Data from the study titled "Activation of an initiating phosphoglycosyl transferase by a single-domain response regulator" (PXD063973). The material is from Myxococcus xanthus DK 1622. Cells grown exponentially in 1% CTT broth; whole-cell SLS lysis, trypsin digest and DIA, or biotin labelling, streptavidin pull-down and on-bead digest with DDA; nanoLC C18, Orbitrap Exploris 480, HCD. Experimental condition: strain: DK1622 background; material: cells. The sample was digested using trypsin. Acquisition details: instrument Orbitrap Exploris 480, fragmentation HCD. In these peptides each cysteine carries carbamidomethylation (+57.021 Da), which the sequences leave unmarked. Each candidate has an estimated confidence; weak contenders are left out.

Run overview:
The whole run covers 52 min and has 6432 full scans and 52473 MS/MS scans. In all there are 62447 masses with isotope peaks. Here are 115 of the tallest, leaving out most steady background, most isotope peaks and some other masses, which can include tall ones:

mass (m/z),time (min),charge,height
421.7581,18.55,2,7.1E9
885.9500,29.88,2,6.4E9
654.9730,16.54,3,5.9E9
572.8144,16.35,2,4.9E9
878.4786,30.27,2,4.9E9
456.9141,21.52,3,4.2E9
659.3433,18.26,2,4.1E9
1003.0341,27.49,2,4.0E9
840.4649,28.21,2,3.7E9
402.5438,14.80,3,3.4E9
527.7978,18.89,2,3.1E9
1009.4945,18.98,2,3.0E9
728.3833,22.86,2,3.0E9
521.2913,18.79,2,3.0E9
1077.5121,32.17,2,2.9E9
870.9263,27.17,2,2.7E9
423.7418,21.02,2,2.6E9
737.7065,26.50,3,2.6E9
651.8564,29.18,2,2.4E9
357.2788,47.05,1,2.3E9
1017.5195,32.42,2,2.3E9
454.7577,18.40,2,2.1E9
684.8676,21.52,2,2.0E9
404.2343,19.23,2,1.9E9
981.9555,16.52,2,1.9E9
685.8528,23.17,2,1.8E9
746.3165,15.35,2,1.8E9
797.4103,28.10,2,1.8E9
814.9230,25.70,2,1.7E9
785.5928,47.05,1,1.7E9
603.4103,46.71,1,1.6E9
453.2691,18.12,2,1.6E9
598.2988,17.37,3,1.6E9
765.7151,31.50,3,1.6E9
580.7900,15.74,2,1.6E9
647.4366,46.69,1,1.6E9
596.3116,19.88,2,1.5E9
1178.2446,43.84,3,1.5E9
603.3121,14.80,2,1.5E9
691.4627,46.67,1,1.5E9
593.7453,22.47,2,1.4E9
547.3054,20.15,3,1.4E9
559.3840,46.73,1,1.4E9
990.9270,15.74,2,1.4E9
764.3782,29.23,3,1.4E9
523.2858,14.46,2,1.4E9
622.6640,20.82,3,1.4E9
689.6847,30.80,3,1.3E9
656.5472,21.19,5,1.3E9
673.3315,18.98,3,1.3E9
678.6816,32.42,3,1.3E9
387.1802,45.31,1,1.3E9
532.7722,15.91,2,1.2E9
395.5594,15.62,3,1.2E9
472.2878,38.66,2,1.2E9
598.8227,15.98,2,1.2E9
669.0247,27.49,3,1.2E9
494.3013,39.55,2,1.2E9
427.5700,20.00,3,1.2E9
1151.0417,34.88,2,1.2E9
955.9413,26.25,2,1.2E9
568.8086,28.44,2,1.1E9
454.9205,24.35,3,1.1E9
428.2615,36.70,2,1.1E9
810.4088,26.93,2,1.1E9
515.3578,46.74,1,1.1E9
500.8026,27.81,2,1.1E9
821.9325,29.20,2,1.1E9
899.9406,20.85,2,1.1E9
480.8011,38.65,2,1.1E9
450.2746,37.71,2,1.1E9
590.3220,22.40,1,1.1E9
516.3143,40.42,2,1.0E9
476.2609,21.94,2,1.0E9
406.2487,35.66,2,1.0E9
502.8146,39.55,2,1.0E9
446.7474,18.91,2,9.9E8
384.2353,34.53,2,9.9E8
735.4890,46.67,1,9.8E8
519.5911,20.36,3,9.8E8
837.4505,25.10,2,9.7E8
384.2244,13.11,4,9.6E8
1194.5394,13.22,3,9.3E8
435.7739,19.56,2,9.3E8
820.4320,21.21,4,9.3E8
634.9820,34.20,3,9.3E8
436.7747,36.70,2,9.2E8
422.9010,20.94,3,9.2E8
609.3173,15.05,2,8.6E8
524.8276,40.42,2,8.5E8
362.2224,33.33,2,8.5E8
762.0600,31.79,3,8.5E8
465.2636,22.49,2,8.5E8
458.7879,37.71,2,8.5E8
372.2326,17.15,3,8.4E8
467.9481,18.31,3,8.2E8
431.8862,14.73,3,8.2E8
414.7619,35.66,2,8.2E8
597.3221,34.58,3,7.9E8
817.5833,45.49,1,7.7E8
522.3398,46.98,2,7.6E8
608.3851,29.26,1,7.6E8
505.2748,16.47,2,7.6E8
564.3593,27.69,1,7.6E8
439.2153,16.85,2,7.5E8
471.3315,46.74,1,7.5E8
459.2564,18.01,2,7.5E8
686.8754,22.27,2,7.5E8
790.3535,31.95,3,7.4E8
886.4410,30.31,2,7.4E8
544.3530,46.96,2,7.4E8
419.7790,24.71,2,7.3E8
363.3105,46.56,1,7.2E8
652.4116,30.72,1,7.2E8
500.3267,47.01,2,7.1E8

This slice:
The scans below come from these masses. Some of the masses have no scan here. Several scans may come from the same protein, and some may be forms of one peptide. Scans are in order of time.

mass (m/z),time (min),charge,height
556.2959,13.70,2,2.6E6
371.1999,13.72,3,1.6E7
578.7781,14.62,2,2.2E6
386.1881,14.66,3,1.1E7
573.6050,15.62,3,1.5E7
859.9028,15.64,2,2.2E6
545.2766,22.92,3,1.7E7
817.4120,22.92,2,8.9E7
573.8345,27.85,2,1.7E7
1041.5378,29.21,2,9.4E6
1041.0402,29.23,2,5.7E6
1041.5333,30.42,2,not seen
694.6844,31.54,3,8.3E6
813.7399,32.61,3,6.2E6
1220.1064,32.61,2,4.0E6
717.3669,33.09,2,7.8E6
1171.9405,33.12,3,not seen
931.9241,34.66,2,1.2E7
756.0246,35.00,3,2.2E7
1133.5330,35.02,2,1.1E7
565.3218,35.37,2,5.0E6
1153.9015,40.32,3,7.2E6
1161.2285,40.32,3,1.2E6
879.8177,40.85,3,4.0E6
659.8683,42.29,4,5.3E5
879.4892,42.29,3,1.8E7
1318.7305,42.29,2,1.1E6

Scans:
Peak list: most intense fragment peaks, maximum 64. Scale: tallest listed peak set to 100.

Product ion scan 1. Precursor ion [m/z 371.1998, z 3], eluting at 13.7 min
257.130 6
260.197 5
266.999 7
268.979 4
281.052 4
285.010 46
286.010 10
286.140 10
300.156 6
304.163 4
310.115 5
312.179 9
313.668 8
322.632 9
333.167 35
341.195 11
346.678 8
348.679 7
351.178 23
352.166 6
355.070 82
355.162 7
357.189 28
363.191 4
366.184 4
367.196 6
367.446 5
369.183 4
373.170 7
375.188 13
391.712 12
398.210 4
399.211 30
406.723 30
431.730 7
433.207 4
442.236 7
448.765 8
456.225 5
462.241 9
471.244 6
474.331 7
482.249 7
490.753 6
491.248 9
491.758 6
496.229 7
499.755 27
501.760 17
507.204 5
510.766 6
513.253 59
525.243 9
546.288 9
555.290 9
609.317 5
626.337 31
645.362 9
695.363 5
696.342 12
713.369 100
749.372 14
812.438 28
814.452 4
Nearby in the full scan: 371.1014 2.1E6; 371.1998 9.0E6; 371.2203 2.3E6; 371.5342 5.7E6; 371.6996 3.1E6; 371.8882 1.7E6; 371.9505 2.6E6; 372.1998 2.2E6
Assigned peaks: 312.179 -> y2, 399.211 -> y3, 513.253 -> y4, 257.130 -> y4++, 626.337 -> y5, 357.189 -> y6++, 812.438 -> y7, 406.723 -> y7++, 471.244 -> y8++, 499.755 -> y9++, 300.156 -> b3, 496.229 -> y4-NH3, 696.342 -> y6-NH3, 348.679 -> y6-NH3++, 398.210 -> y7-NH3++, 462.241 -> y8-H2O++, 490.753 -> y9-H2O++, 286.140 -> internal-GEV, 373.170 -> internal-GEVS
Ranked matches:
1) LGEVSLNSHR [99%]
Source protein: MYXO-CTERM domain-containing protein (MXAN_5453, Q1D177)

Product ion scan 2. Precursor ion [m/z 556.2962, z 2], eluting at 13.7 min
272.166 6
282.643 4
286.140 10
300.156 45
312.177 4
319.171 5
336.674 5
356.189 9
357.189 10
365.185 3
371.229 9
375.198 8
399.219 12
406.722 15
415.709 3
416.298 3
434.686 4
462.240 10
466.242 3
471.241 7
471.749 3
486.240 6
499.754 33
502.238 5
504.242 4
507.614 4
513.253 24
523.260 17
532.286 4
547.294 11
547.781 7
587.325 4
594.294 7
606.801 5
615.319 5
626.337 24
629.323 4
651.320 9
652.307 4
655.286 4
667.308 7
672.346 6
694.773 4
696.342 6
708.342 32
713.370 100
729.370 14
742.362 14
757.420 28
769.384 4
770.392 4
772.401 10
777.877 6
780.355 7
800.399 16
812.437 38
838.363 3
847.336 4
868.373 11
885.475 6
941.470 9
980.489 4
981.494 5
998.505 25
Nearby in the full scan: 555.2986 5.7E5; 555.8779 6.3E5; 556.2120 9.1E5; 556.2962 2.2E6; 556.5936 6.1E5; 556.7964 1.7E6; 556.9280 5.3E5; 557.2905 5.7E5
Same neutral mass as scan 1, in a different charge state and at about the same time. Recurring here: that scan's y2, y4, y5, y6++, y7, y7++, y8++ and y9++.
Assigned peaks: 312.177 -> y2, 513.253 -> y4, 626.337 -> y5, 357.189 -> y6++, 812.437 -> y7, 406.722 -> y7++, 941.470 -> y8, 471.241 -> y8++, 998.505 -> y9, 499.754 -> y9++, 300.156 -> b3, 399.219 -> b4, 713.370 -> b7, 800.399 -> b8, 462.240 -> y8-H2O++, 980.489 -> y9-H2O, 981.494 -> y9-NH3, 696.342 -> b7-NH3, 272.166 -> a3, 371.229 -> a4, 547.294 -> p-H2O++, 547.781 -> p-NH3++, 286.140 -> internal-GEV
Ranked matches:
1) LGEVSLNSHR [99%]
Source protein: MYXO-CTERM domain-containing protein (MXAN_5453, Q1D177)

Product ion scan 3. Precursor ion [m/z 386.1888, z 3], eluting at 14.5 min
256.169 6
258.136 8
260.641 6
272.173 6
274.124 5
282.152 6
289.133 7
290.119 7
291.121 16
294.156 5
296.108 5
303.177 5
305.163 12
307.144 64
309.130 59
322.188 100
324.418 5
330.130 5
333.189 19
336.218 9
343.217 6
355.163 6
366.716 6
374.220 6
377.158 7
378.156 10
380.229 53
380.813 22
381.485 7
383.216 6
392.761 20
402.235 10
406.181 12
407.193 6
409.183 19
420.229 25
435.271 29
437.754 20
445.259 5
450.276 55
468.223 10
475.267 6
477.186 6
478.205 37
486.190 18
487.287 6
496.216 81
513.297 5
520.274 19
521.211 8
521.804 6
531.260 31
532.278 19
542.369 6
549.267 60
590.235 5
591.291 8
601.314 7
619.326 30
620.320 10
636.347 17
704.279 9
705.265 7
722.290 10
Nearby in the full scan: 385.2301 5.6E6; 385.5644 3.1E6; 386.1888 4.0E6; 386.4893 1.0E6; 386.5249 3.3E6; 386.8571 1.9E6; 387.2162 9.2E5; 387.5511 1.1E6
Assigned peaks: 322.188 -> y2, 435.271 -> y3, 636.347 -> y5, 309.130 -> b3, 406.181 -> b4, 521.211 -> b5, 722.290 -> b7, 305.163 -> y2-NH3, 619.326 -> y5-NH3, 291.121 -> b3-H2O, 590.235 -> b6-H2O, 296.108 -> b6-NH3++, 704.279 -> b7-H2O, 705.265 -> b7-NH3, 409.183 -> b8-H2O++
Ranked matches:
1) GHNPDSNIFR [99%]
Source protein: MYXO-CTERM domain-containing protein (MXAN_5453, Q1D177)

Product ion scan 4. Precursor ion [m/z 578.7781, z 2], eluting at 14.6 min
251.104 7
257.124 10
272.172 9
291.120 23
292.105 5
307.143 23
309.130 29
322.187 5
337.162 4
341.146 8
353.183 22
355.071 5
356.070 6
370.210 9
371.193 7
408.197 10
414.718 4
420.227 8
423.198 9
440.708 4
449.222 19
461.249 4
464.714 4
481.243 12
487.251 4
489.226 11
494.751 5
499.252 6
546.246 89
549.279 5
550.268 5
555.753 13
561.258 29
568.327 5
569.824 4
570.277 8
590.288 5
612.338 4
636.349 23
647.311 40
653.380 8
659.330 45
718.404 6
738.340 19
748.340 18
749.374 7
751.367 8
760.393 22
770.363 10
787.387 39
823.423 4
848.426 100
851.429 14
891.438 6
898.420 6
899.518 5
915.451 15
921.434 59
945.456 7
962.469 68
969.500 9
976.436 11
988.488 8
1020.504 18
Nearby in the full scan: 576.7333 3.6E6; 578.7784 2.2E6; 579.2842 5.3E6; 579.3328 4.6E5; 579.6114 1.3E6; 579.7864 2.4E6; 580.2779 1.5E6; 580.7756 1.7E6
The same neutral mass as scan 3, at another charge and at about the same time. Recurring here: scan 3's b3, y2 and y5.
Assigned peaks: 322.187 -> y2, 636.349 -> y5, 751.367 -> y6, 848.426 -> y7, 962.469 -> y8, 550.268 -> y9++, 309.130 -> b3, 291.120 -> b3-H2O, 292.105 -> b3-NH3
Ranked matches:
1) GHNPDSNIFR [99%]
Source protein: MYXO-CTERM domain-containing protein (MXAN_5453, Q1D177)
Probably mixed in: ELQQLGGCPR (2+), giving 272.172 -> y2, 371.193 -> b3, 489.226 -> y4, 499.252 -> b4, 546.246 -> y5, 612.338 -> b5, 659.330 -> y6, 787.387 -> y7, 915.451 -> y8

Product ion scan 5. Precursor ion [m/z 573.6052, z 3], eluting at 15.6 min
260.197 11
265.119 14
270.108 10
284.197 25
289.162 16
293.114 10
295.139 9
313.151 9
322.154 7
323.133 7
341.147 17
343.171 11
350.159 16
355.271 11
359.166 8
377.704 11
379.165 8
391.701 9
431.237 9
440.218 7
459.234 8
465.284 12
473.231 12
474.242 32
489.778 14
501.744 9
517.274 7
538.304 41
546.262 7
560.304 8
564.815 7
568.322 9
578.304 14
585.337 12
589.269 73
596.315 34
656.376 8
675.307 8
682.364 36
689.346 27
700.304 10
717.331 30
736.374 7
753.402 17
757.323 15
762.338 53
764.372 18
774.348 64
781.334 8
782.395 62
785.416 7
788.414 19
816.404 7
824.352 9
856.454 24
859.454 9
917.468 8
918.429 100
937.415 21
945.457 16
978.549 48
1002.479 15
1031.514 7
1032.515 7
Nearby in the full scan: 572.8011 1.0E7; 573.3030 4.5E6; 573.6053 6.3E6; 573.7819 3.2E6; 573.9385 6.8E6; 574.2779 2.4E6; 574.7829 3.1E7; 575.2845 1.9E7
Assigned peaks: 289.162 -> y3, 589.269 -> y6, 295.139 -> y6++, 717.331 -> y7, 359.166 -> y7++, 774.348 -> y8, 937.415 -> y9, 343.171 -> b3, 596.315 -> b6, 782.395 -> b7, 391.701 -> b7++, 945.457 -> b8, 473.231 -> b8++, 1002.479 -> b9, 501.744 -> b9++, 700.304 -> y7-NH3, 350.159 -> y7-H2O++, 757.323 -> y8-NH3, 379.165 -> y8-NH3++, 578.304 -> b6-H2O, 568.322 -> a6, 917.468 -> a8
Ranked matches:
1) EGRPGVWYGQNGEGGR [99%]
Source protein: MYXO-CTERM domain-containing protein (MXAN_5453, Q1D177) (or a close relative)

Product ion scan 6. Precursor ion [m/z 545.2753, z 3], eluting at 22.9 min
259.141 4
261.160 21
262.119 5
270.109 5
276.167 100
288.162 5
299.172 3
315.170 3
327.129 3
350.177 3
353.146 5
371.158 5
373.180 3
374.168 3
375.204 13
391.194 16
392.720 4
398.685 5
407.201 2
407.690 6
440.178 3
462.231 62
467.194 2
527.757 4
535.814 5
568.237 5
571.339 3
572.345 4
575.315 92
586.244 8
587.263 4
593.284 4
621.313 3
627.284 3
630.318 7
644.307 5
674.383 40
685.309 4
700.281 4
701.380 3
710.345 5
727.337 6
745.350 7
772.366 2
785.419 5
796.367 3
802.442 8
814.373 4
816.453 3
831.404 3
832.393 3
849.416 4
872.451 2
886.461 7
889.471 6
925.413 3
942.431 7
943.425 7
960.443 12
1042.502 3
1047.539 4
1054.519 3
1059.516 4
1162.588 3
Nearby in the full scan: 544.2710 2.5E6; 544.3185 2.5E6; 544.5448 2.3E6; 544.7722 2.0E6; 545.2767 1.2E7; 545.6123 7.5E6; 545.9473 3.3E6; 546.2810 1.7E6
Assigned peaks: 276.167 -> y2, 391.194 -> y3, 462.231 -> y4, 575.315 -> y5, 288.162 -> y5++, 674.383 -> y6, 802.442 -> y7, 889.471 -> y8, 1047.539 -> y10, 630.318 -> y12++, 261.160 -> b2, 375.204 -> b3, 644.307 -> b6, 745.350 -> b7, 960.443 -> b9, 1059.516 -> b10, 259.141 -> y2-NH3, 373.180 -> y3-H2O, 374.168 -> y3-NH3, 785.419 -> y7-NH3, 392.720 -> y7-H2O++, 872.451 -> y8-NH3, 621.313 -> y12-H2O++, 627.284 -> b6-NH3, 727.337 -> b7-H2O, 814.373 -> b8-H2O, 942.431 -> b9-H2O, 943.425 -> b9-NH3, 262.119 -> internal-FN, 270.109 -> internal-PDG, 327.129 -> internal-NPD, 371.158 -> internal-PDGT, 586.244 -> internal-PDGTSQ
Ranked matches:
1) IFNPDGTSQVIADTR [99%]
Source protein: MYXO-CTERM domain-containing protein (MXAN_5453, Q1D177)

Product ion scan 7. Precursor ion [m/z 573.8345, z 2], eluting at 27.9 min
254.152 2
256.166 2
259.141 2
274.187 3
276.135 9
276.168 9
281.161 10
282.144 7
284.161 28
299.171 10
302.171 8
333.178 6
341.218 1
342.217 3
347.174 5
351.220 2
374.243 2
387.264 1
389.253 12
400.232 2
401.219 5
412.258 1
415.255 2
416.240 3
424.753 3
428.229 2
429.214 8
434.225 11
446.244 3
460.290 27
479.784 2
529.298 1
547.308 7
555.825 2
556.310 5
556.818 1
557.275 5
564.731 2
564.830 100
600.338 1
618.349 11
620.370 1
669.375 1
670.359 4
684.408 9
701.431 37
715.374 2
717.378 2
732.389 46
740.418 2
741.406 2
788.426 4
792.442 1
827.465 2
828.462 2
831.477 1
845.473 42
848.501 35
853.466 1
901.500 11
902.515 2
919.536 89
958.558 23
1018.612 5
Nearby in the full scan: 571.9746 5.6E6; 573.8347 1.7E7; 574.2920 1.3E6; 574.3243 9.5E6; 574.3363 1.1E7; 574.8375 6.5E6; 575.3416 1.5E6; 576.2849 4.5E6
Assigned peaks: 276.168 -> y2, 389.253 -> y3, 460.290 -> y4, 701.431 -> y6, 351.220 -> y6++, 848.501 -> y7, 424.753 -> y7++, 919.536 -> y8, 1018.612 -> y9, 299.171 -> b3, 446.244 -> b4, 259.141 -> y2-NH3, 684.408 -> y6-NH3, 342.217 -> y6-H2O++, 831.477 -> y7-NH3, 416.240 -> y7-NH3++, 902.515 -> y8-NH3, 281.161 -> b3-H2O, 282.144 -> b3-NH3, 428.229 -> b4-H2O, 429.214 -> b4-NH3, 557.275 -> b5-NH3, 669.375 -> b6-H2O, 670.359 -> b6-NH3, 740.418 -> b7-H2O, 741.406 -> b7-NH3, 564.830 -> p-H2O++, 276.135 -> internal-FQ, 347.174 -> internal-AFQ
Ranked matches:
1) QVAFQLAITR [99%]
Source protein: MYXO-CTERM domain-containing protein (MXAN_5453, Q1D177)
Probably mixed in: STLLNALTGEK (2+), giving 302.171 -> b3, 333.178 -> y3, 415.255 -> b4, 434.225 -> y4, 529.298 -> b5, 547.308 -> y5, 600.338 -> b6, 618.349 -> y6, 732.389 -> y7, 845.473 -> y8, 958.558 -> y9

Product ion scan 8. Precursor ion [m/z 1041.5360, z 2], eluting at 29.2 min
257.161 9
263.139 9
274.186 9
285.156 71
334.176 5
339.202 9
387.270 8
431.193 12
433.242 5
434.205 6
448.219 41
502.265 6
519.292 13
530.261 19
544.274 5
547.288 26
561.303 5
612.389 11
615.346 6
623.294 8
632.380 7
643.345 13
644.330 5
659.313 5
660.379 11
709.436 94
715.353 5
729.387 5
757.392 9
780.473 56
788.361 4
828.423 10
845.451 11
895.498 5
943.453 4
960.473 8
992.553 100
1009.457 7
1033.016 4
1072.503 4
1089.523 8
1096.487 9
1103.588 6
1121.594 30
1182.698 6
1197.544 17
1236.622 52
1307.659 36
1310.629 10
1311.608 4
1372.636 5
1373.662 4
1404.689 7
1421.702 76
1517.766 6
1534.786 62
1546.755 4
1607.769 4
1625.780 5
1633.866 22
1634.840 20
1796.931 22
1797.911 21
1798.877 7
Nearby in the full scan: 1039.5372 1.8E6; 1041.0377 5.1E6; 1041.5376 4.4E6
Assigned peaks: 274.186 -> y2, 387.270 -> y3, 612.389 -> y5, 709.436 -> y6, 780.473 -> y7, 895.498 -> y8, 992.553 -> y9, 1121.594 -> y10, 561.303 -> y10++, 1236.622 -> y11, 1307.659 -> y12, 1421.702 -> y13, 1534.786 -> y14, 1633.866 -> y15, 1796.931 -> y16, 285.156 -> b3, 448.219 -> b4, 547.288 -> b5, 845.451 -> b8, 960.473 -> b9, 1089.523 -> b10, 1372.636 -> b13, 1103.588 -> y10-H2O, 1517.766 -> y14-NH3, 431.193 -> b4-NH3, 530.261 -> b5-NH3, 643.345 -> b6-NH3, 757.392 -> b7-NH3, 828.423 -> b8-NH3, 943.453 -> b9-NH3, 1072.503 -> b10-NH3, 257.161 -> a3, 519.292 -> a5, 263.139 -> internal-YV, 334.176 -> internal-GIY, 339.202 -> internal-PQI, 433.242 -> internal-GIYV
Ranked matches:
1) NGIYVLNADEPDAPPQIVR via the M+1 peak [99%]
Source protein: MYXO-CTERM domain-containing protein (MXAN_5453, Q1D177)

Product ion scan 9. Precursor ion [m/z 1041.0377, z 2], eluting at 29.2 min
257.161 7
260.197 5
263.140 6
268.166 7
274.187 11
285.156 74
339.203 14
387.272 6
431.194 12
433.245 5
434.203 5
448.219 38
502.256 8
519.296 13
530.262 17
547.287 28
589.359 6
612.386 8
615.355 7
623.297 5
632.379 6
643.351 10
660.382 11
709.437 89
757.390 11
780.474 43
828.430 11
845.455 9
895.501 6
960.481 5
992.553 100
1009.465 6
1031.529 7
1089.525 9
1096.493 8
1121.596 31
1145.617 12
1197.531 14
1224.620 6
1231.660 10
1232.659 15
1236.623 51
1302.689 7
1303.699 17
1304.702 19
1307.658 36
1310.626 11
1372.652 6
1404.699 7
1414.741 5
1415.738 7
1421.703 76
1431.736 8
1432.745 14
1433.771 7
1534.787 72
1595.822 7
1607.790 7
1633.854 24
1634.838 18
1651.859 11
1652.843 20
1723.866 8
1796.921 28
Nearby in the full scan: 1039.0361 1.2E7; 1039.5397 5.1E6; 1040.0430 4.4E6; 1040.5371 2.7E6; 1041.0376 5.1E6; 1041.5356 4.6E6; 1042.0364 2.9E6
Assigned peaks: 274.187 -> y2, 387.272 -> y3, 612.386 -> y5, 709.437 -> y6, 780.474 -> y7, 895.501 -> y8, 992.553 -> y9, 1121.596 -> y10, 1236.623 -> y11, 1307.658 -> y12, 1421.703 -> y13, 1534.787 -> y14, 1633.854 -> y15, 1796.921 -> y16, 285.156 -> b3, 448.219 -> b4, 547.287 -> b5, 845.455 -> b8, 960.481 -> b9, 1089.525 -> b10, 431.194 -> b4-NH3, 530.262 -> b5-NH3, 643.351 -> b6-NH3, 757.390 -> b7-NH3, 828.430 -> b8-NH3, 257.161 -> a3, 519.296 -> a5, 263.140 -> internal-YV, 339.203 -> internal-PQI, 433.245 -> internal-GIYV
Ranked matches:
1) NGIYVLNADEPDAPPQIVR [99%]
Source protein: MYXO-CTERM domain-containing protein (MXAN_5453, Q1D177)

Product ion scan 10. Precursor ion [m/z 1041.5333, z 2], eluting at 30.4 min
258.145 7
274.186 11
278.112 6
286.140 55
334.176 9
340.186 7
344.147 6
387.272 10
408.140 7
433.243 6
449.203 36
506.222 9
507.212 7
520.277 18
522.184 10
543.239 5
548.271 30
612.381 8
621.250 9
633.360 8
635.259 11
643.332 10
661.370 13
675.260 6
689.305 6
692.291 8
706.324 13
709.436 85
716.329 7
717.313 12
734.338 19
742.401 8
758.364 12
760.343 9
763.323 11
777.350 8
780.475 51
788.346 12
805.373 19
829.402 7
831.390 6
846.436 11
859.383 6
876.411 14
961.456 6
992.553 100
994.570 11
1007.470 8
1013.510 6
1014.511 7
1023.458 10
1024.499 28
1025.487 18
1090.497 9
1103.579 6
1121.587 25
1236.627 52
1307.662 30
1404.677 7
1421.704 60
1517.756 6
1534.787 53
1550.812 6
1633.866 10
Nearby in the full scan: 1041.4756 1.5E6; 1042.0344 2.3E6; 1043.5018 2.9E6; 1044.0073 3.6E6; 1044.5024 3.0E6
Compared with scan 9, this peptide measures about 0.99 Da heavier. The peaks in common include that scan's y7, y9, y10, y11, y12, y13, y14 and y15. Shifted by that mass: scan 9's b3 to 286.140, b4 to 449.203, b5 to 548.271, b8 to 846.436, b9 to 961.456.
Assigned peaks: 274.186 -> y2, 387.272 -> y3, 612.381 -> y5, 709.436 -> y6, 780.475 -> y7, 992.553 -> y9, 1121.587 -> y10, 1236.627 -> y11, 1307.662 -> y12, 1421.704 -> y13, 1534.787 -> y14, 1633.866 -> y15, 286.140 -> b3, 449.203 -> b4, 548.271 -> b5, 846.436 -> b8, 961.456 -> b9, 1090.497 -> b10, 1103.579 -> y10-H2O, 1404.677 -> y13-NH3, 1517.756 -> y14-NH3, 758.364 -> b7-NH3, 829.402 -> b8-NH3, 258.145 -> a3, 520.277 -> a5, 334.176 -> internal-GIY, 433.243 -> internal-GIYV
Ranked matches:
1) N(deam)GIYVLNADEPDAPPQIVR [98%]
Source protein: MYXO-CTERM domain-containing protein (MXAN_5453, Q1D177)

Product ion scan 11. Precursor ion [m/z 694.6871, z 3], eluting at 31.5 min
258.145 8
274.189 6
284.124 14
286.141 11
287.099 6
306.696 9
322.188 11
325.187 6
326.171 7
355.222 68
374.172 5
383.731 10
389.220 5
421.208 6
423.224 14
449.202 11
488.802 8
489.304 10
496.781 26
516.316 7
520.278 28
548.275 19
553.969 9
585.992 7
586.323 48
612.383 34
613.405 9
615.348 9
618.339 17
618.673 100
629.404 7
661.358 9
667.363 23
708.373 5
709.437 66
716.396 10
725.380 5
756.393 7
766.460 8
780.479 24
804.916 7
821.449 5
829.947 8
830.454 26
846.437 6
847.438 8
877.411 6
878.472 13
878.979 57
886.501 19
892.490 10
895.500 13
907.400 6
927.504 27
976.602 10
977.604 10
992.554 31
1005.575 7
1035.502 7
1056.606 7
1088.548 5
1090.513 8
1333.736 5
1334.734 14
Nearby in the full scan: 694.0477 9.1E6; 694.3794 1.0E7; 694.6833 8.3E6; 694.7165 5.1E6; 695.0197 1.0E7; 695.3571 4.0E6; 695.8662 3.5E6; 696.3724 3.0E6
The same neutral mass as scan 10, in a different charge state. Recurring here: that scan's b5, b8, b10, y2, y5, y6, y7 and y9.
Assigned peaks: 274.189 -> y2, 612.383 -> y5, 306.696 -> y5++, 709.437 -> y6, 355.222 -> y6++, 780.479 -> y7, 895.500 -> y8, 992.554 -> y9, 496.781 -> y9++, 286.141 -> b3, 449.202 -> b4, 548.275 -> b5, 661.358 -> b6, 846.437 -> b8, 1090.513 -> b10, 878.472 -> y8-NH3, 258.145 -> a3, 421.208 -> a4, 520.278 -> a5, 284.124 -> internal-PDA
Ranked matches:
1) N(deam)GIYVLNADEPDAPPQIVR [98%]
Source protein: MYXO-CTERM domain-containing protein (MXAN_5453, Q1D177)

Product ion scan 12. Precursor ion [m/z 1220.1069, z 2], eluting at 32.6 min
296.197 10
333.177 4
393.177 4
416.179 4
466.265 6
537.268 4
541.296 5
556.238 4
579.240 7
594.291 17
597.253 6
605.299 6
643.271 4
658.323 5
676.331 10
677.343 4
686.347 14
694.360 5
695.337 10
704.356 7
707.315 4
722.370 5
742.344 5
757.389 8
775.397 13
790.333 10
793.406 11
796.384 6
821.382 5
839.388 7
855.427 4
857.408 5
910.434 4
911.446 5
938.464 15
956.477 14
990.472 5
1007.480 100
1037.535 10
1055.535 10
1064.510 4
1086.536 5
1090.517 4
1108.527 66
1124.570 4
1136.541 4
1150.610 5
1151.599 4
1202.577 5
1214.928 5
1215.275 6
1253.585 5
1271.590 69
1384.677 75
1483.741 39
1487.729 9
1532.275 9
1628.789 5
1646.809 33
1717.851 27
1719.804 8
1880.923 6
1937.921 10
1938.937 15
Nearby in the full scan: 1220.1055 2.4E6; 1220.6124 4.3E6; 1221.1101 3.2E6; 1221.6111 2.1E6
Assigned peaks: 333.177 -> y3, 537.268 -> y5, 594.291 -> y6, 695.337 -> y7, 796.384 -> y8, 910.434 -> y9, 1007.480 -> y10, 1108.527 -> y11, 1271.590 -> y12, 1384.677 -> y13, 1483.741 -> y14, 1646.809 -> y15, 1717.851 -> y16, 1880.923 -> y17, 1937.921 -> y18, 722.370 -> b7, 793.406 -> b8, 956.477 -> b9, 1055.535 -> b10, 1090.517 -> y11-H2O, 1253.585 -> y12-H2O, 1628.789 -> y15-H2O, 296.197 -> b3-H2O, 541.296 -> b6-H2O, 704.356 -> b7-H2O, 775.397 -> b8-H2O, 938.464 -> b9-H2O, 1037.535 -> b10-H2O, 1150.610 -> b11-H2O, 393.177 -> internal-TGYA, 1938.937 -> y18 M+1
Ranked matches:
1) VTLSTGYAYVLYTPNTTGGFDAK [99%]
Source protein: MYXO-CTERM domain-containing protein (MXAN_5453, Q1D177)

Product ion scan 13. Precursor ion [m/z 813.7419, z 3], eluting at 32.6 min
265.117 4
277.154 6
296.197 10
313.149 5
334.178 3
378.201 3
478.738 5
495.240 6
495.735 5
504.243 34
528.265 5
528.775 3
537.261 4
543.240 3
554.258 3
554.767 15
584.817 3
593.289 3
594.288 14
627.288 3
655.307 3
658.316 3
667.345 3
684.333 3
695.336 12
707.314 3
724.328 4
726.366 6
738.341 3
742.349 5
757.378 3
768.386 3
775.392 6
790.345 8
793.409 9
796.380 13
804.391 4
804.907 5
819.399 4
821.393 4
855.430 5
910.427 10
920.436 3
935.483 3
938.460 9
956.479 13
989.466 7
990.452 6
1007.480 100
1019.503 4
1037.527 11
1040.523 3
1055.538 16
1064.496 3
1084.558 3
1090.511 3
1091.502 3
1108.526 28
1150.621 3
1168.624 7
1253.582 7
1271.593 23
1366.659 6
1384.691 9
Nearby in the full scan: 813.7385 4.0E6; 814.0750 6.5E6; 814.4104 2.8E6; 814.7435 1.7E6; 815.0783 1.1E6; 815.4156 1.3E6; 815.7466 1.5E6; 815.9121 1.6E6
Same neutral mass as scan 12, at another charge and at about the same time. Recurring here: scan 12's y5, y6, y7, y8, y9, y10, y11 and y12.
Assigned peaks: 537.261 -> y5, 594.288 -> y6, 695.336 -> y7, 796.380 -> y8, 910.427 -> y9, 1007.480 -> y10, 504.243 -> y10++, 1108.526 -> y11, 554.767 -> y11++, 1271.593 -> y12, 793.409 -> b8, 956.479 -> b9, 1055.538 -> b10, 1168.624 -> b11, 989.466 -> y10-H2O, 990.452 -> y10-NH3, 495.240 -> y10-H2O++, 495.735 -> y10-NH3++, 1090.511 -> y11-H2O, 1091.502 -> y11-NH3, 1253.582 -> y12-H2O, 627.288 -> y12-H2O++, 1366.659 -> y13-H2O, 684.333 -> y13-NH3++, 296.197 -> b3-H2O, 775.392 -> b8-H2O, 938.460 -> b9-H2O, 1037.527 -> b10-H2O, 1150.621 -> b11-H2O, 265.117 -> internal-YT, 277.154 -> internal-LY, 313.149 -> internal-TPN, 334.178 -> internal-AYV, 378.201 -> internal-LYT
Ranked matches:
1) VTLSTGYAYVLYTPNTTGGFDAK [99%]
Source protein: MYXO-CTERM domain-containing protein (MXAN_5453, Q1D177)

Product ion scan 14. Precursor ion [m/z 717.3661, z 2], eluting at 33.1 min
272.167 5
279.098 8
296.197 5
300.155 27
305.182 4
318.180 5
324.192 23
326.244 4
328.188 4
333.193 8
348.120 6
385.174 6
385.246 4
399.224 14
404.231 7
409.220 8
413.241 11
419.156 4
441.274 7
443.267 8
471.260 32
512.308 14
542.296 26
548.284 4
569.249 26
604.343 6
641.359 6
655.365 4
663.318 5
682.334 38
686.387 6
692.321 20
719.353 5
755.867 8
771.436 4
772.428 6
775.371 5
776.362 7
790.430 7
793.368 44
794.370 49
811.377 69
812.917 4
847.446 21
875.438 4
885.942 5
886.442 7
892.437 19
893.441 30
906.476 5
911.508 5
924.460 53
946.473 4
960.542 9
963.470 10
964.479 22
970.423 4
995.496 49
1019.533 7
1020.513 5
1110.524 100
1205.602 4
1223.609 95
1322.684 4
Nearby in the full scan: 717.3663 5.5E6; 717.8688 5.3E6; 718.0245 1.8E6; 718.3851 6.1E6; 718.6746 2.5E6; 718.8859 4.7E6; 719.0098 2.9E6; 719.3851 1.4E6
Assigned peaks: 305.182 -> y3, 692.321 -> y7, 793.368 -> y8, 892.437 -> y9, 963.470 -> y10, 1322.684 -> y13, 324.192 -> b3, 471.260 -> b4, 542.296 -> b5, 296.197 -> a3, 443.267 -> a4, 318.180 -> internal-VFA
Ranked matches:
1) (pyro)-QLVFAVTGTNDASK [99%]
Source protein: MYXO-CTERM domain-containing protein (MXAN_5453, Q1D177)

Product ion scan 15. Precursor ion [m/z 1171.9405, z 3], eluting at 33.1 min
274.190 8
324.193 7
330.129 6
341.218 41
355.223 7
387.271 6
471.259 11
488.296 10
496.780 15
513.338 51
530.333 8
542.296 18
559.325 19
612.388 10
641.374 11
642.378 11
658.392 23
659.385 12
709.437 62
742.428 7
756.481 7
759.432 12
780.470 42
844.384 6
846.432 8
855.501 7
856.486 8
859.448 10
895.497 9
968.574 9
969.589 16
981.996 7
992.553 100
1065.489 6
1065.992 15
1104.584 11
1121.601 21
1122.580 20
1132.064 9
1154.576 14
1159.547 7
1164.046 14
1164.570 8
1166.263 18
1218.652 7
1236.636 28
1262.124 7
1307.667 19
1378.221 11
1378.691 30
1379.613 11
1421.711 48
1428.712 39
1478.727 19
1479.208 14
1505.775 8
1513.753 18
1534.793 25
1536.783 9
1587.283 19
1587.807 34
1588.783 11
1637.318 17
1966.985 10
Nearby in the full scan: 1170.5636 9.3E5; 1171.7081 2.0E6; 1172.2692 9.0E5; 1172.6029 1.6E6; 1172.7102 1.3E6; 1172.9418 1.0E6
Against scan 10, this peptide measures about 1431.75 Da heavier. The peaks in common include scan 10's y6, y7, y9, y10, y11, y12, y13 and y14.
Assigned peaks: 274.190 -> y2, 387.271 -> y3, 612.388 -> y5, 709.437 -> y6, 355.223 -> y6++, 780.470 -> y7, 895.497 -> y8, 992.553 -> y9, 496.780 -> y9++, 1121.601 -> y10, 1236.636 -> y11, 1307.667 -> y12, 1421.711 -> y13, 1534.793 -> y14, 1966.985 -> y18, 1428.712 -> y27++, 1513.753 -> y29++, 1587.283 -> y30++, 341.218 -> b3, 488.296 -> b4, 559.325 -> b5, 658.392 -> b6, 759.432 -> b7, 859.448 -> b17++, 1104.584 -> y10-NH3, 324.193 -> b3-NH3, 471.259 -> b4-NH3, 542.296 -> b5-NH3, 641.374 -> b6-NH3, 742.428 -> b7-NH3, 981.996 -> b19-NH3++, 1166.263 -> p-NH3+++
Ranked matches:
1) QLVFAVTGTNDASKN(deam)GIYVLNADEPDAPPQIVR [75%]
2) QLVFAVTGTN(deam)DASKNGIYVLNADEPDAPPQIVR [10%]
The peaks do not settle the modification site.
Source protein: MYXO-CTERM domain-containing protein (MXAN_5453, Q1D177)

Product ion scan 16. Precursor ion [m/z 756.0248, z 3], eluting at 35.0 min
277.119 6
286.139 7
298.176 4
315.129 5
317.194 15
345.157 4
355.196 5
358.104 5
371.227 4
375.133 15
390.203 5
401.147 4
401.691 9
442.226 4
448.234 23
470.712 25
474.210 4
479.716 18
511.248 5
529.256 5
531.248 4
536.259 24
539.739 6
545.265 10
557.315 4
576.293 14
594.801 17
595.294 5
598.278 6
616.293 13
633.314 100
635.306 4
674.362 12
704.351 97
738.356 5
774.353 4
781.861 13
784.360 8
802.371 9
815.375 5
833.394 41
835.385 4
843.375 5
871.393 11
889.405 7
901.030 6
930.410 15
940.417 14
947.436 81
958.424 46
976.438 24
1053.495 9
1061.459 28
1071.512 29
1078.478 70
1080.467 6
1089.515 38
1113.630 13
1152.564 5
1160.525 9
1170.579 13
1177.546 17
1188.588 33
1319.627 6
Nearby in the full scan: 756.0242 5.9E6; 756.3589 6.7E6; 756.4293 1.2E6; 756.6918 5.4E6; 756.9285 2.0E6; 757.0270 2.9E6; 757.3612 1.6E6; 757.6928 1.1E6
Assigned peaks: 317.194 -> y3, 448.234 -> y4, 576.293 -> y5, 633.314 -> y6, 704.351 -> y7, 833.394 -> y8, 947.436 -> y9, 1078.478 -> y10, 539.739 -> y10++, 1177.546 -> y11, 298.176 -> b3, 355.196 -> b4, 442.226 -> b5, 529.256 -> b6, 616.293 -> b7, 802.371 -> b8, 889.405 -> b9, 976.438 -> b10, 1089.515 -> b11, 1188.588 -> b12, 1319.627 -> b13, 815.375 -> y8-H2O, 930.410 -> y9-NH3, 1061.459 -> y10-NH3, 1160.525 -> y11-NH3, 511.248 -> b6-H2O, 598.278 -> b7-H2O, 784.360 -> b8-H2O, 871.393 -> b9-H2O, 958.424 -> b10-H2O, 1071.512 -> b11-H2O, 1170.579 -> b12-H2O, 315.129 -> internal-NEA, 345.157 -> internal-VMN, 375.133 -> internal-MNE
Ranked matches:
1) SPLGSSSWSSLVMNEAGQMAAR [99%]
Source protein: MYXO-CTERM domain-containing protein (MXAN_5453, Q1D177)

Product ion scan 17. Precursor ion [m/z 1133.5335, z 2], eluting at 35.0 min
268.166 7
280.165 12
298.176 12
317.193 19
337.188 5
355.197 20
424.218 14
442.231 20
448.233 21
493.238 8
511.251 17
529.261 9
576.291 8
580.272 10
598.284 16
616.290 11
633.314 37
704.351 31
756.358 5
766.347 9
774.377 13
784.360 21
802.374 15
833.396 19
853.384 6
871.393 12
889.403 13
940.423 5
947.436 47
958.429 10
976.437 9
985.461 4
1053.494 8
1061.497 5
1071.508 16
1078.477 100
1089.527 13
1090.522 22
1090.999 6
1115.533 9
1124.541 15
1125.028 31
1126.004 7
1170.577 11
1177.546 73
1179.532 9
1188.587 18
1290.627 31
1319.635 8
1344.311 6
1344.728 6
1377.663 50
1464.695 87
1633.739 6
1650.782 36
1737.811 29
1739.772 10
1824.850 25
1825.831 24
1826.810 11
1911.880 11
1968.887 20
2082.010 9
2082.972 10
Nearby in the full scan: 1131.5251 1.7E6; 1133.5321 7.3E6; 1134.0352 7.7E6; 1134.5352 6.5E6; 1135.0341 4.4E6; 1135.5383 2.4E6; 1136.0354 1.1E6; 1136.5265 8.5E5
The same neutral mass as scan 16, at another charge and at about the same time. Shared peaks include that scan's y4, y5, y6, y7, y8, y9, y10 and y11.
Assigned peaks: 317.193 -> y3, 448.233 -> y4, 576.291 -> y5, 633.314 -> y6, 704.351 -> y7, 833.396 -> y8, 947.436 -> y9, 1078.477 -> y10, 1177.546 -> y11, 1290.627 -> y12, 1377.663 -> y13, 1464.695 -> y14, 1650.782 -> y15, 1737.811 -> y16, 1824.850 -> y17, 1911.880 -> y18, 1968.887 -> y19, 298.176 -> b3, 355.197 -> b4, 442.231 -> b5, 529.261 -> b6, 616.290 -> b7, 802.374 -> b8, 889.403 -> b9, 976.437 -> b10, 1089.527 -> b11, 1188.587 -> b12, 1319.635 -> b13, 1633.739 -> b16, 580.272 -> y11-H2O++, 280.165 -> b3-H2O, 337.188 -> b4-H2O, 424.218 -> b5-H2O, 511.251 -> b6-H2O, 598.284 -> b7-H2O, 784.360 -> b8-H2O, 871.393 -> b9-H2O, 958.429 -> b10-H2O, 1071.508 -> b11-H2O, 1170.577 -> b12-H2O, 774.377 -> a8, 1124.541 -> p-H2O++, 1125.028 -> p-NH3++, 268.166 -> internal-PLG
Ranked matches:
1) SPLGSSSWSSLVMNEAGQMAAR [99%]
Source protein: MYXO-CTERM domain-containing protein (MXAN_5453, Q1D177)

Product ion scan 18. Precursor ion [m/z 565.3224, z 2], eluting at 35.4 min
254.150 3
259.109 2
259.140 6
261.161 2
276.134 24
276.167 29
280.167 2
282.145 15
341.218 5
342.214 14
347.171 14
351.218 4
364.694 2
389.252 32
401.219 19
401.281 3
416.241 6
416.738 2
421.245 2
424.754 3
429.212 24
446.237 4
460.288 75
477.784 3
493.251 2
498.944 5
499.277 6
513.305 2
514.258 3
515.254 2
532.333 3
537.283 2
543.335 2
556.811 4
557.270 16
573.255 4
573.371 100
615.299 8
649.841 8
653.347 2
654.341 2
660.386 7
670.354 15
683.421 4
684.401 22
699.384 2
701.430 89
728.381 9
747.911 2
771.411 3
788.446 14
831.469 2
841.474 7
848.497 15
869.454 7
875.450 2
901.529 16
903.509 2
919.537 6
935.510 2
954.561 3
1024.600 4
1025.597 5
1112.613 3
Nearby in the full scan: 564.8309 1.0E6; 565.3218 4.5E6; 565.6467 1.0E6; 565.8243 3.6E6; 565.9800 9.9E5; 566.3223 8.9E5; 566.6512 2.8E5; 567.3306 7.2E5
Compared with scan 7, this peptide measures about 17.02 Da lighter. The peaks in common include scan 7's y2, y3, y4, y6, y6++, y7, y7++ and y8. Shifted by that mass: that scan's b3 to 282.145, b4 to 429.212.
Assigned peaks: 276.167 -> y2, 389.252 -> y3, 460.288 -> y4, 573.371 -> y5, 701.430 -> y6, 351.218 -> y6++, 848.497 -> y7, 424.754 -> y7++, 919.537 -> y8, 282.145 -> b3, 429.212 -> b4, 557.270 -> b5, 670.354 -> b6, 259.140 -> y2-NH3, 683.421 -> y6-H2O, 684.401 -> y6-NH3, 342.214 -> y6-H2O++, 831.469 -> y7-NH3, 416.241 -> y7-NH3++, 901.529 -> y8-H2O, 254.150 -> a3, 401.219 -> a4, 556.811 -> p-NH3++, 276.134 -> internal-FQ, 347.171 -> internal-AFQ, 446.237 -> internal-VAFQ
Ranked matches:
1) (pyro)-QVAFQLAITR [99%]
Source protein: MYXO-CTERM domain-containing protein (MXAN_5453, Q1D177)
Probably mixed in: LSPVDASALLLTHMAR (3+), giving 514.258 -> y4, 615.299 -> y5, 841.474 -> y7, 954.561 -> y8, 1025.597 -> y9

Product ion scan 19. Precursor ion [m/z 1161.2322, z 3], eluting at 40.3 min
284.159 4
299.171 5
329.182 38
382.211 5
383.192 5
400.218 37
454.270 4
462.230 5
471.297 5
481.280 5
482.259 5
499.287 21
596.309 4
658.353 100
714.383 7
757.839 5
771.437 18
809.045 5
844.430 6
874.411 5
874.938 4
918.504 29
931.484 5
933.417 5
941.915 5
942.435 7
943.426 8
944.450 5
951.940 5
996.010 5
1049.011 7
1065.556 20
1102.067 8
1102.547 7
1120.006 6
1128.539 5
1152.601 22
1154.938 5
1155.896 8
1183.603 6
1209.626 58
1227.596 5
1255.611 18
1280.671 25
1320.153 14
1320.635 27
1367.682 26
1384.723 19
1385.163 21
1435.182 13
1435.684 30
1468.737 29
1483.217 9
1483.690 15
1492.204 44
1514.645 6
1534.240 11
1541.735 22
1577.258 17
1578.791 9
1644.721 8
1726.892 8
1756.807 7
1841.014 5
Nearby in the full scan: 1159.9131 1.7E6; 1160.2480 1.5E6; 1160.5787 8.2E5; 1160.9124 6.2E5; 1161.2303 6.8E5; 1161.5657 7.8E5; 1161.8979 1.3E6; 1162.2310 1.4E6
Assigned peaks: 462.230 -> y4, 658.353 -> y6, 771.437 -> y7, 918.504 -> y8, 1065.556 -> y9, 1152.601 -> y10, 1209.626 -> y11, 1280.671 -> y12, 1367.682 -> y13, 1468.737 -> y14, 1102.067 -> y21++, 1183.603 -> y22++, 1255.611 -> y24++, 1320.153 -> y25++, 1435.182 -> y27++, 1492.204 -> y28++, 1541.735 -> y29++, 1577.258 -> y30++, 329.182 -> b3, 400.218 -> b4, 499.287 -> b5, 714.383 -> b7, 1756.807 -> b16, 1483.217 -> y28-H2O++, 1483.690 -> y28-NH3++, 382.211 -> b4-H2O, 383.192 -> b4-NH3, 481.280 -> b5-H2O, 482.259 -> b5-NH3, 596.309 -> b6-NH3, 299.171 -> internal-NLA, 1435.684 -> y27++ M+1
Ranked matches:
1) TNLAVNTEEGSYNVELGSLTSAGSFFIPVTADR with a sodium ion in place of a proton (+21.982 Da) (unlocalised) [90%]
Source protein: MYXO-CTERM domain-containing protein (MXAN_5453, Q1D177)

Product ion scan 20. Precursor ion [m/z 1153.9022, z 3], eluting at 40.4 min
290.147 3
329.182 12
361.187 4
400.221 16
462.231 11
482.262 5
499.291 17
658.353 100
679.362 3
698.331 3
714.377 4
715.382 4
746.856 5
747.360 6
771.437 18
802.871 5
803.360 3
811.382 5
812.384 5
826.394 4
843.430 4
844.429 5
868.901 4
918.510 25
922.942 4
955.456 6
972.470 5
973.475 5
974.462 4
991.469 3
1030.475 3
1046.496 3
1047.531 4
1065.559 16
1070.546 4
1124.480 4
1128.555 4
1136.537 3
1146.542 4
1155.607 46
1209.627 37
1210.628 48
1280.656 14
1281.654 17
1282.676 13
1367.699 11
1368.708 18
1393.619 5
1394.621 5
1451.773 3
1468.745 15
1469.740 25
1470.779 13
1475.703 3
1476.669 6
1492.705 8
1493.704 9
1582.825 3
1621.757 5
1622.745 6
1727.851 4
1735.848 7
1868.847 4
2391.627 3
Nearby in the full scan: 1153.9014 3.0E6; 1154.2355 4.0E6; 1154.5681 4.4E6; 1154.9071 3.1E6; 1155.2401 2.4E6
Relative to scan 19, this peptide measures about 21.99 Da lighter. Shared peaks include that scan's y6, y7, y8, y9, y11, y12, y13 and y14.
Assigned peaks: 290.147 -> y2, 361.187 -> y3, 462.231 -> y4, 658.353 -> y6, 771.437 -> y7, 918.510 -> y8, 1065.559 -> y9, 1209.627 -> y11, 1280.656 -> y12, 1367.699 -> y13, 1468.745 -> y14, 329.182 -> b3, 400.221 -> b4, 499.291 -> b5, 714.377 -> b7, 843.430 -> b8, 972.470 -> b9, 1393.619 -> b13, 1492.705 -> b14, 1621.757 -> b15, 482.262 -> b5-NH3, 826.394 -> b8-NH3, 973.475 -> b9 M+1, 1210.628 -> y11 M+1, 1281.654 -> y12 M+1, 1394.621 -> b13 M+1, 1469.740 -> y14 M+1, 1493.704 -> b14 M+1
Ranked matches:
1) TNLAVNTEEGSYNVELGSLTSAGSFFIPVTADR [99%]
Source protein: MYXO-CTERM domain-containing protein (MXAN_5453, Q1D177)

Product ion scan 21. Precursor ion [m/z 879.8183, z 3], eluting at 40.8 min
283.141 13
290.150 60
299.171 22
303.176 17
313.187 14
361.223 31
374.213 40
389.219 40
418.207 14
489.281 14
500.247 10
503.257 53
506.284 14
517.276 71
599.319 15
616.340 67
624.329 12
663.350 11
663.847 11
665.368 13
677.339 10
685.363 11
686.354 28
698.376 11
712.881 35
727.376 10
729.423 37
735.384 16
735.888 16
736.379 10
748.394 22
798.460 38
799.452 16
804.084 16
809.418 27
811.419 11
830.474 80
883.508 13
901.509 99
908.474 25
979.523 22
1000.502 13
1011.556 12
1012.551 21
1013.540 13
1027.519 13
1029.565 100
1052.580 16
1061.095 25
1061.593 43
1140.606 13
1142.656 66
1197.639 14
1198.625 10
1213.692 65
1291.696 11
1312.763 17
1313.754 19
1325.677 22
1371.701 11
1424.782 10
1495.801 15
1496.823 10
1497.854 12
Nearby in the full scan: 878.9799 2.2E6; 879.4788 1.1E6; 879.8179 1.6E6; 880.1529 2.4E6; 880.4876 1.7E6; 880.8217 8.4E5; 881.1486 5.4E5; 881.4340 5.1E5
Assigned peaks: 303.176 -> y3, 374.213 -> y4, 503.257 -> y5, 616.340 -> y6, 729.423 -> y7, 830.474 -> y8, 901.509 -> y9, 1029.565 -> y10, 1142.656 -> y11, 1213.692 -> y12, 1312.763 -> y13, 1497.854 -> y15, 1012.551 -> y20++, 1061.095 -> y21++, 290.150 -> b3, 389.219 -> b4, 517.276 -> b5, 685.363 -> b7, 798.460 -> b8, 1027.519 -> b10, 1140.606 -> b11, 1197.639 -> b12, 1325.677 -> b13, 1495.801 -> b15, 599.319 -> y6-NH3, 883.508 -> y9-H2O, 1011.556 -> y10-H2O, 506.284 -> y10-H2O++, 1052.580 -> y21-NH3++, 500.247 -> b5-NH3, 361.223 -> a4, 489.281 -> a5, 299.171 -> internal-AVQ, 313.187 -> internal-AIQ, 1061.593 -> y21++ M+1
Ranked matches:
1) FAAVQPAINN(deam)LGQVAIQATLLEAAGR [55%]
2) FAAVQPAIN(deam)NLGQVAIQATLLEAAGR [40%]
The peaks do not settle the modification site.
Source protein: MYXO-CTERM domain-containing protein (MXAN_5453, Q1D177)

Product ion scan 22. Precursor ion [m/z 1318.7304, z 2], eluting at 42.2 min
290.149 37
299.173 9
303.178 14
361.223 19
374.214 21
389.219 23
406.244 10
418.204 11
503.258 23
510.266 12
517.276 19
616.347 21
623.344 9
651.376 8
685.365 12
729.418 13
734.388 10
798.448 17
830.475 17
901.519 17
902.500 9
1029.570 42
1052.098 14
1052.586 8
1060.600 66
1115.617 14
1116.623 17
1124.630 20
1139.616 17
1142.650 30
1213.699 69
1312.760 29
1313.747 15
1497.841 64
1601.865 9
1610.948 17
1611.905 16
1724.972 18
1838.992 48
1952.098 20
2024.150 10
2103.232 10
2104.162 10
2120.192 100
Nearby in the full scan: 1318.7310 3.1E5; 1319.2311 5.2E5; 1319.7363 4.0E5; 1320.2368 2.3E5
Assigned peaks: 303.178 -> y3, 374.214 -> y4, 503.258 -> y5, 616.347 -> y6, 729.418 -> y7, 830.475 -> y8, 901.519 -> y9, 1029.570 -> y10, 1142.650 -> y11, 1213.699 -> y12, 1312.760 -> y13, 1497.841 -> y15, 1610.948 -> y16, 1724.972 -> y17, 1838.992 -> y18, 1952.098 -> y19, 2120.192 -> y21, 1060.600 -> y21++, 1124.630 -> y22++, 290.149 -> b3, 389.219 -> b4, 517.276 -> b5, 685.365 -> b7, 798.448 -> b8, 1139.616 -> b11, 1052.098 -> y21-NH3++, 1115.617 -> y22-H2O++, 361.223 -> a4, 299.173 -> internal-AVQ, 510.266 -> internal-PAINN
Ranked matches:
1) FAAVQPAINNLGQVAIQATLLEAAGR [99%]
Source protein: MYXO-CTERM domain-containing protein (MXAN_5453, Q1D177)

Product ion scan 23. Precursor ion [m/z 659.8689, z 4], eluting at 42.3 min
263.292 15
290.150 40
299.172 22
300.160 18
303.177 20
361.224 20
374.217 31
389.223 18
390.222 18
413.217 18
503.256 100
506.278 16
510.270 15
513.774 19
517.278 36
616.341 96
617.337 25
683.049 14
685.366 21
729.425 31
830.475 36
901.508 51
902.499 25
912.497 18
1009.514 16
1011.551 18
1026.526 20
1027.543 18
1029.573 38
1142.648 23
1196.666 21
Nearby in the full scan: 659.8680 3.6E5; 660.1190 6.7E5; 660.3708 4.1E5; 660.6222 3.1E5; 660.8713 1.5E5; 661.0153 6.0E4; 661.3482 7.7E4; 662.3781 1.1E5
Same neutral mass as scan 22, in a different charge state and at about the same time. Shared peaks include scan 22's y4, y5, y6, y7, y8, y9, y10 and y11.
Assigned peaks: 303.177 -> y3, 374.217 -> y4, 503.256 -> y5, 616.341 -> y6, 729.425 -> y7, 830.475 -> y8, 901.508 -> y9, 1029.573 -> y10, 1142.648 -> y11, 290.150 -> b3, 389.223 -> b4, 517.278 -> b5, 685.366 -> b7, 912.497 -> b9, 1026.526 -> b10, 300.160 -> y6-NH3++, 1011.551 -> y10-H2O, 506.278 -> y10-H2O++, 1009.514 -> b10-NH3, 361.224 -> a4, 299.172 -> internal-AVQ, 413.217 -> internal-AINN, 510.270 -> internal-PAINN
Ranked matches:
1) FAAVQPAINNLGQVAIQATLLEAAGR [99%]
Source protein: MYXO-CTERM domain-containing protein (MXAN_5453, Q1D177)

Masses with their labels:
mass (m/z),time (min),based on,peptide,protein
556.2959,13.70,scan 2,LGEVSLNSHR,MYXO-CTERM domain-containing protein (Q1D177)
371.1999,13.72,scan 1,LGEVSLNSHR,MYXO-CTERM domain-containing protein (Q1D177)
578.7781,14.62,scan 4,GHNPDSNIFR,MYXO-CTERM domain-containing protein (Q1D177)
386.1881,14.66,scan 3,GHNPDSNIFR,MYXO-CTERM domain-containing protein (Q1D177)
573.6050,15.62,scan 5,EGRPGVWYGQNGEGGR,MYXO-CTERM domain-containing protein (Q1D177) (or a close relative)
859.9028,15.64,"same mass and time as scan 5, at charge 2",EGRPGVWYGQNGEGGR,MYXO-CTERM domain-containing protein (Q1D177) (or a close relative)
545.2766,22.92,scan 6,IFNPDGTSQVIADTR,MYXO-CTERM domain-containing protein (Q1D177)
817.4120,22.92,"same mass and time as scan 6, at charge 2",IFNPDGTSQVIADTR,MYXO-CTERM domain-containing protein (Q1D177)
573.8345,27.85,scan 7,QVAFQLAITR,MYXO-CTERM domain-containing protein (Q1D177)
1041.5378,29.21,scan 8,NGIYVLNADEPDAPPQIVR via the M+1 peak,MYXO-CTERM domain-containing protein (Q1D177)
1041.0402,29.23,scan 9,NGIYVLNADEPDAPPQIVR,MYXO-CTERM domain-containing protein (Q1D177)
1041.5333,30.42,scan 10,N(deam)GIYVLNADEPDAPPQIVR,MYXO-CTERM domain-containing protein (Q1D177)
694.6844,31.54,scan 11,N(deam)GIYVLNADEPDAPPQIVR,MYXO-CTERM domain-containing protein (Q1D177)
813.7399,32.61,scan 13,VTLSTGYAYVLYTPNTTGGFDAK,MYXO-CTERM domain-containing protein (Q1D177)
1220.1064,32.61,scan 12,VTLSTGYAYVLYTPNTTGGFDAK,MYXO-CTERM domain-containing protein (Q1D177)
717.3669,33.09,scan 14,(pyro)-QLVFAVTGTNDASK,MYXO-CTERM domain-containing protein (Q1D177)
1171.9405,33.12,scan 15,QLVFAVTGTNDASKN(deam)GIYVLNADEPDAPPQIVR (site uncertain),MYXO-CTERM domain-containing protein (Q1D177)
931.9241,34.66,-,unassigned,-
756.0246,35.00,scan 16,SPLGSSSWSSLVMNEAGQMAAR,MYXO-CTERM domain-containing protein (Q1D177)
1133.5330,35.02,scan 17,SPLGSSSWSSLVMNEAGQMAAR,MYXO-CTERM domain-containing protein (Q1D177)
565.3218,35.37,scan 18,(pyro)-QVAFQLAITR,MYXO-CTERM domain-containing protein (Q1D177)
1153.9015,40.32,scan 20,TNLAVNTEEGSYNVELGSLTSAGSFFIPVTADR,MYXO-CTERM domain-containing protein (Q1D177)
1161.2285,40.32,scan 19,TNLAVNTEEGSYNVELGSLTSAGSFFIPVTADR with a sodium ion in place of a proton (+21.982 Da); the site is not settled,MYXO-CTERM domain-containing protein (Q1D177)
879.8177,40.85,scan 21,FAAVQPAINN(deam)LGQVAIQATLLEAAGR (site uncertain),MYXO-CTERM domain-containing protein (Q1D177)
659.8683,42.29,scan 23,FAAVQPAINNLGQVAIQATLLEAAGR,MYXO-CTERM domain-containing protein (Q1D177)
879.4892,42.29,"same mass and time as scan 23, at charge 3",FAAVQPAINNLGQVAIQATLLEAAGR,MYXO-CTERM domain-containing protein (Q1D177)
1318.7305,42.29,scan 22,FAAVQPAINNLGQVAIQATLLEAAGR,MYXO-CTERM domain-containing protein (Q1D177)

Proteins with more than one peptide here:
- Scans 1, 2, 3, 4, 5, 6, 7, 8, 9, 10, 11, 12, 13, 14, 15, 16, 17, 18, 19, 20, 21, 22 and 23: 12 peptides of MYXO-CTERM domain-containing protein (MXAN_5453, Q1D177). These scans cover residues 95-153, 167-254 and 302-352 of its 605 residues. 1 of the peptides could also come from a close relative.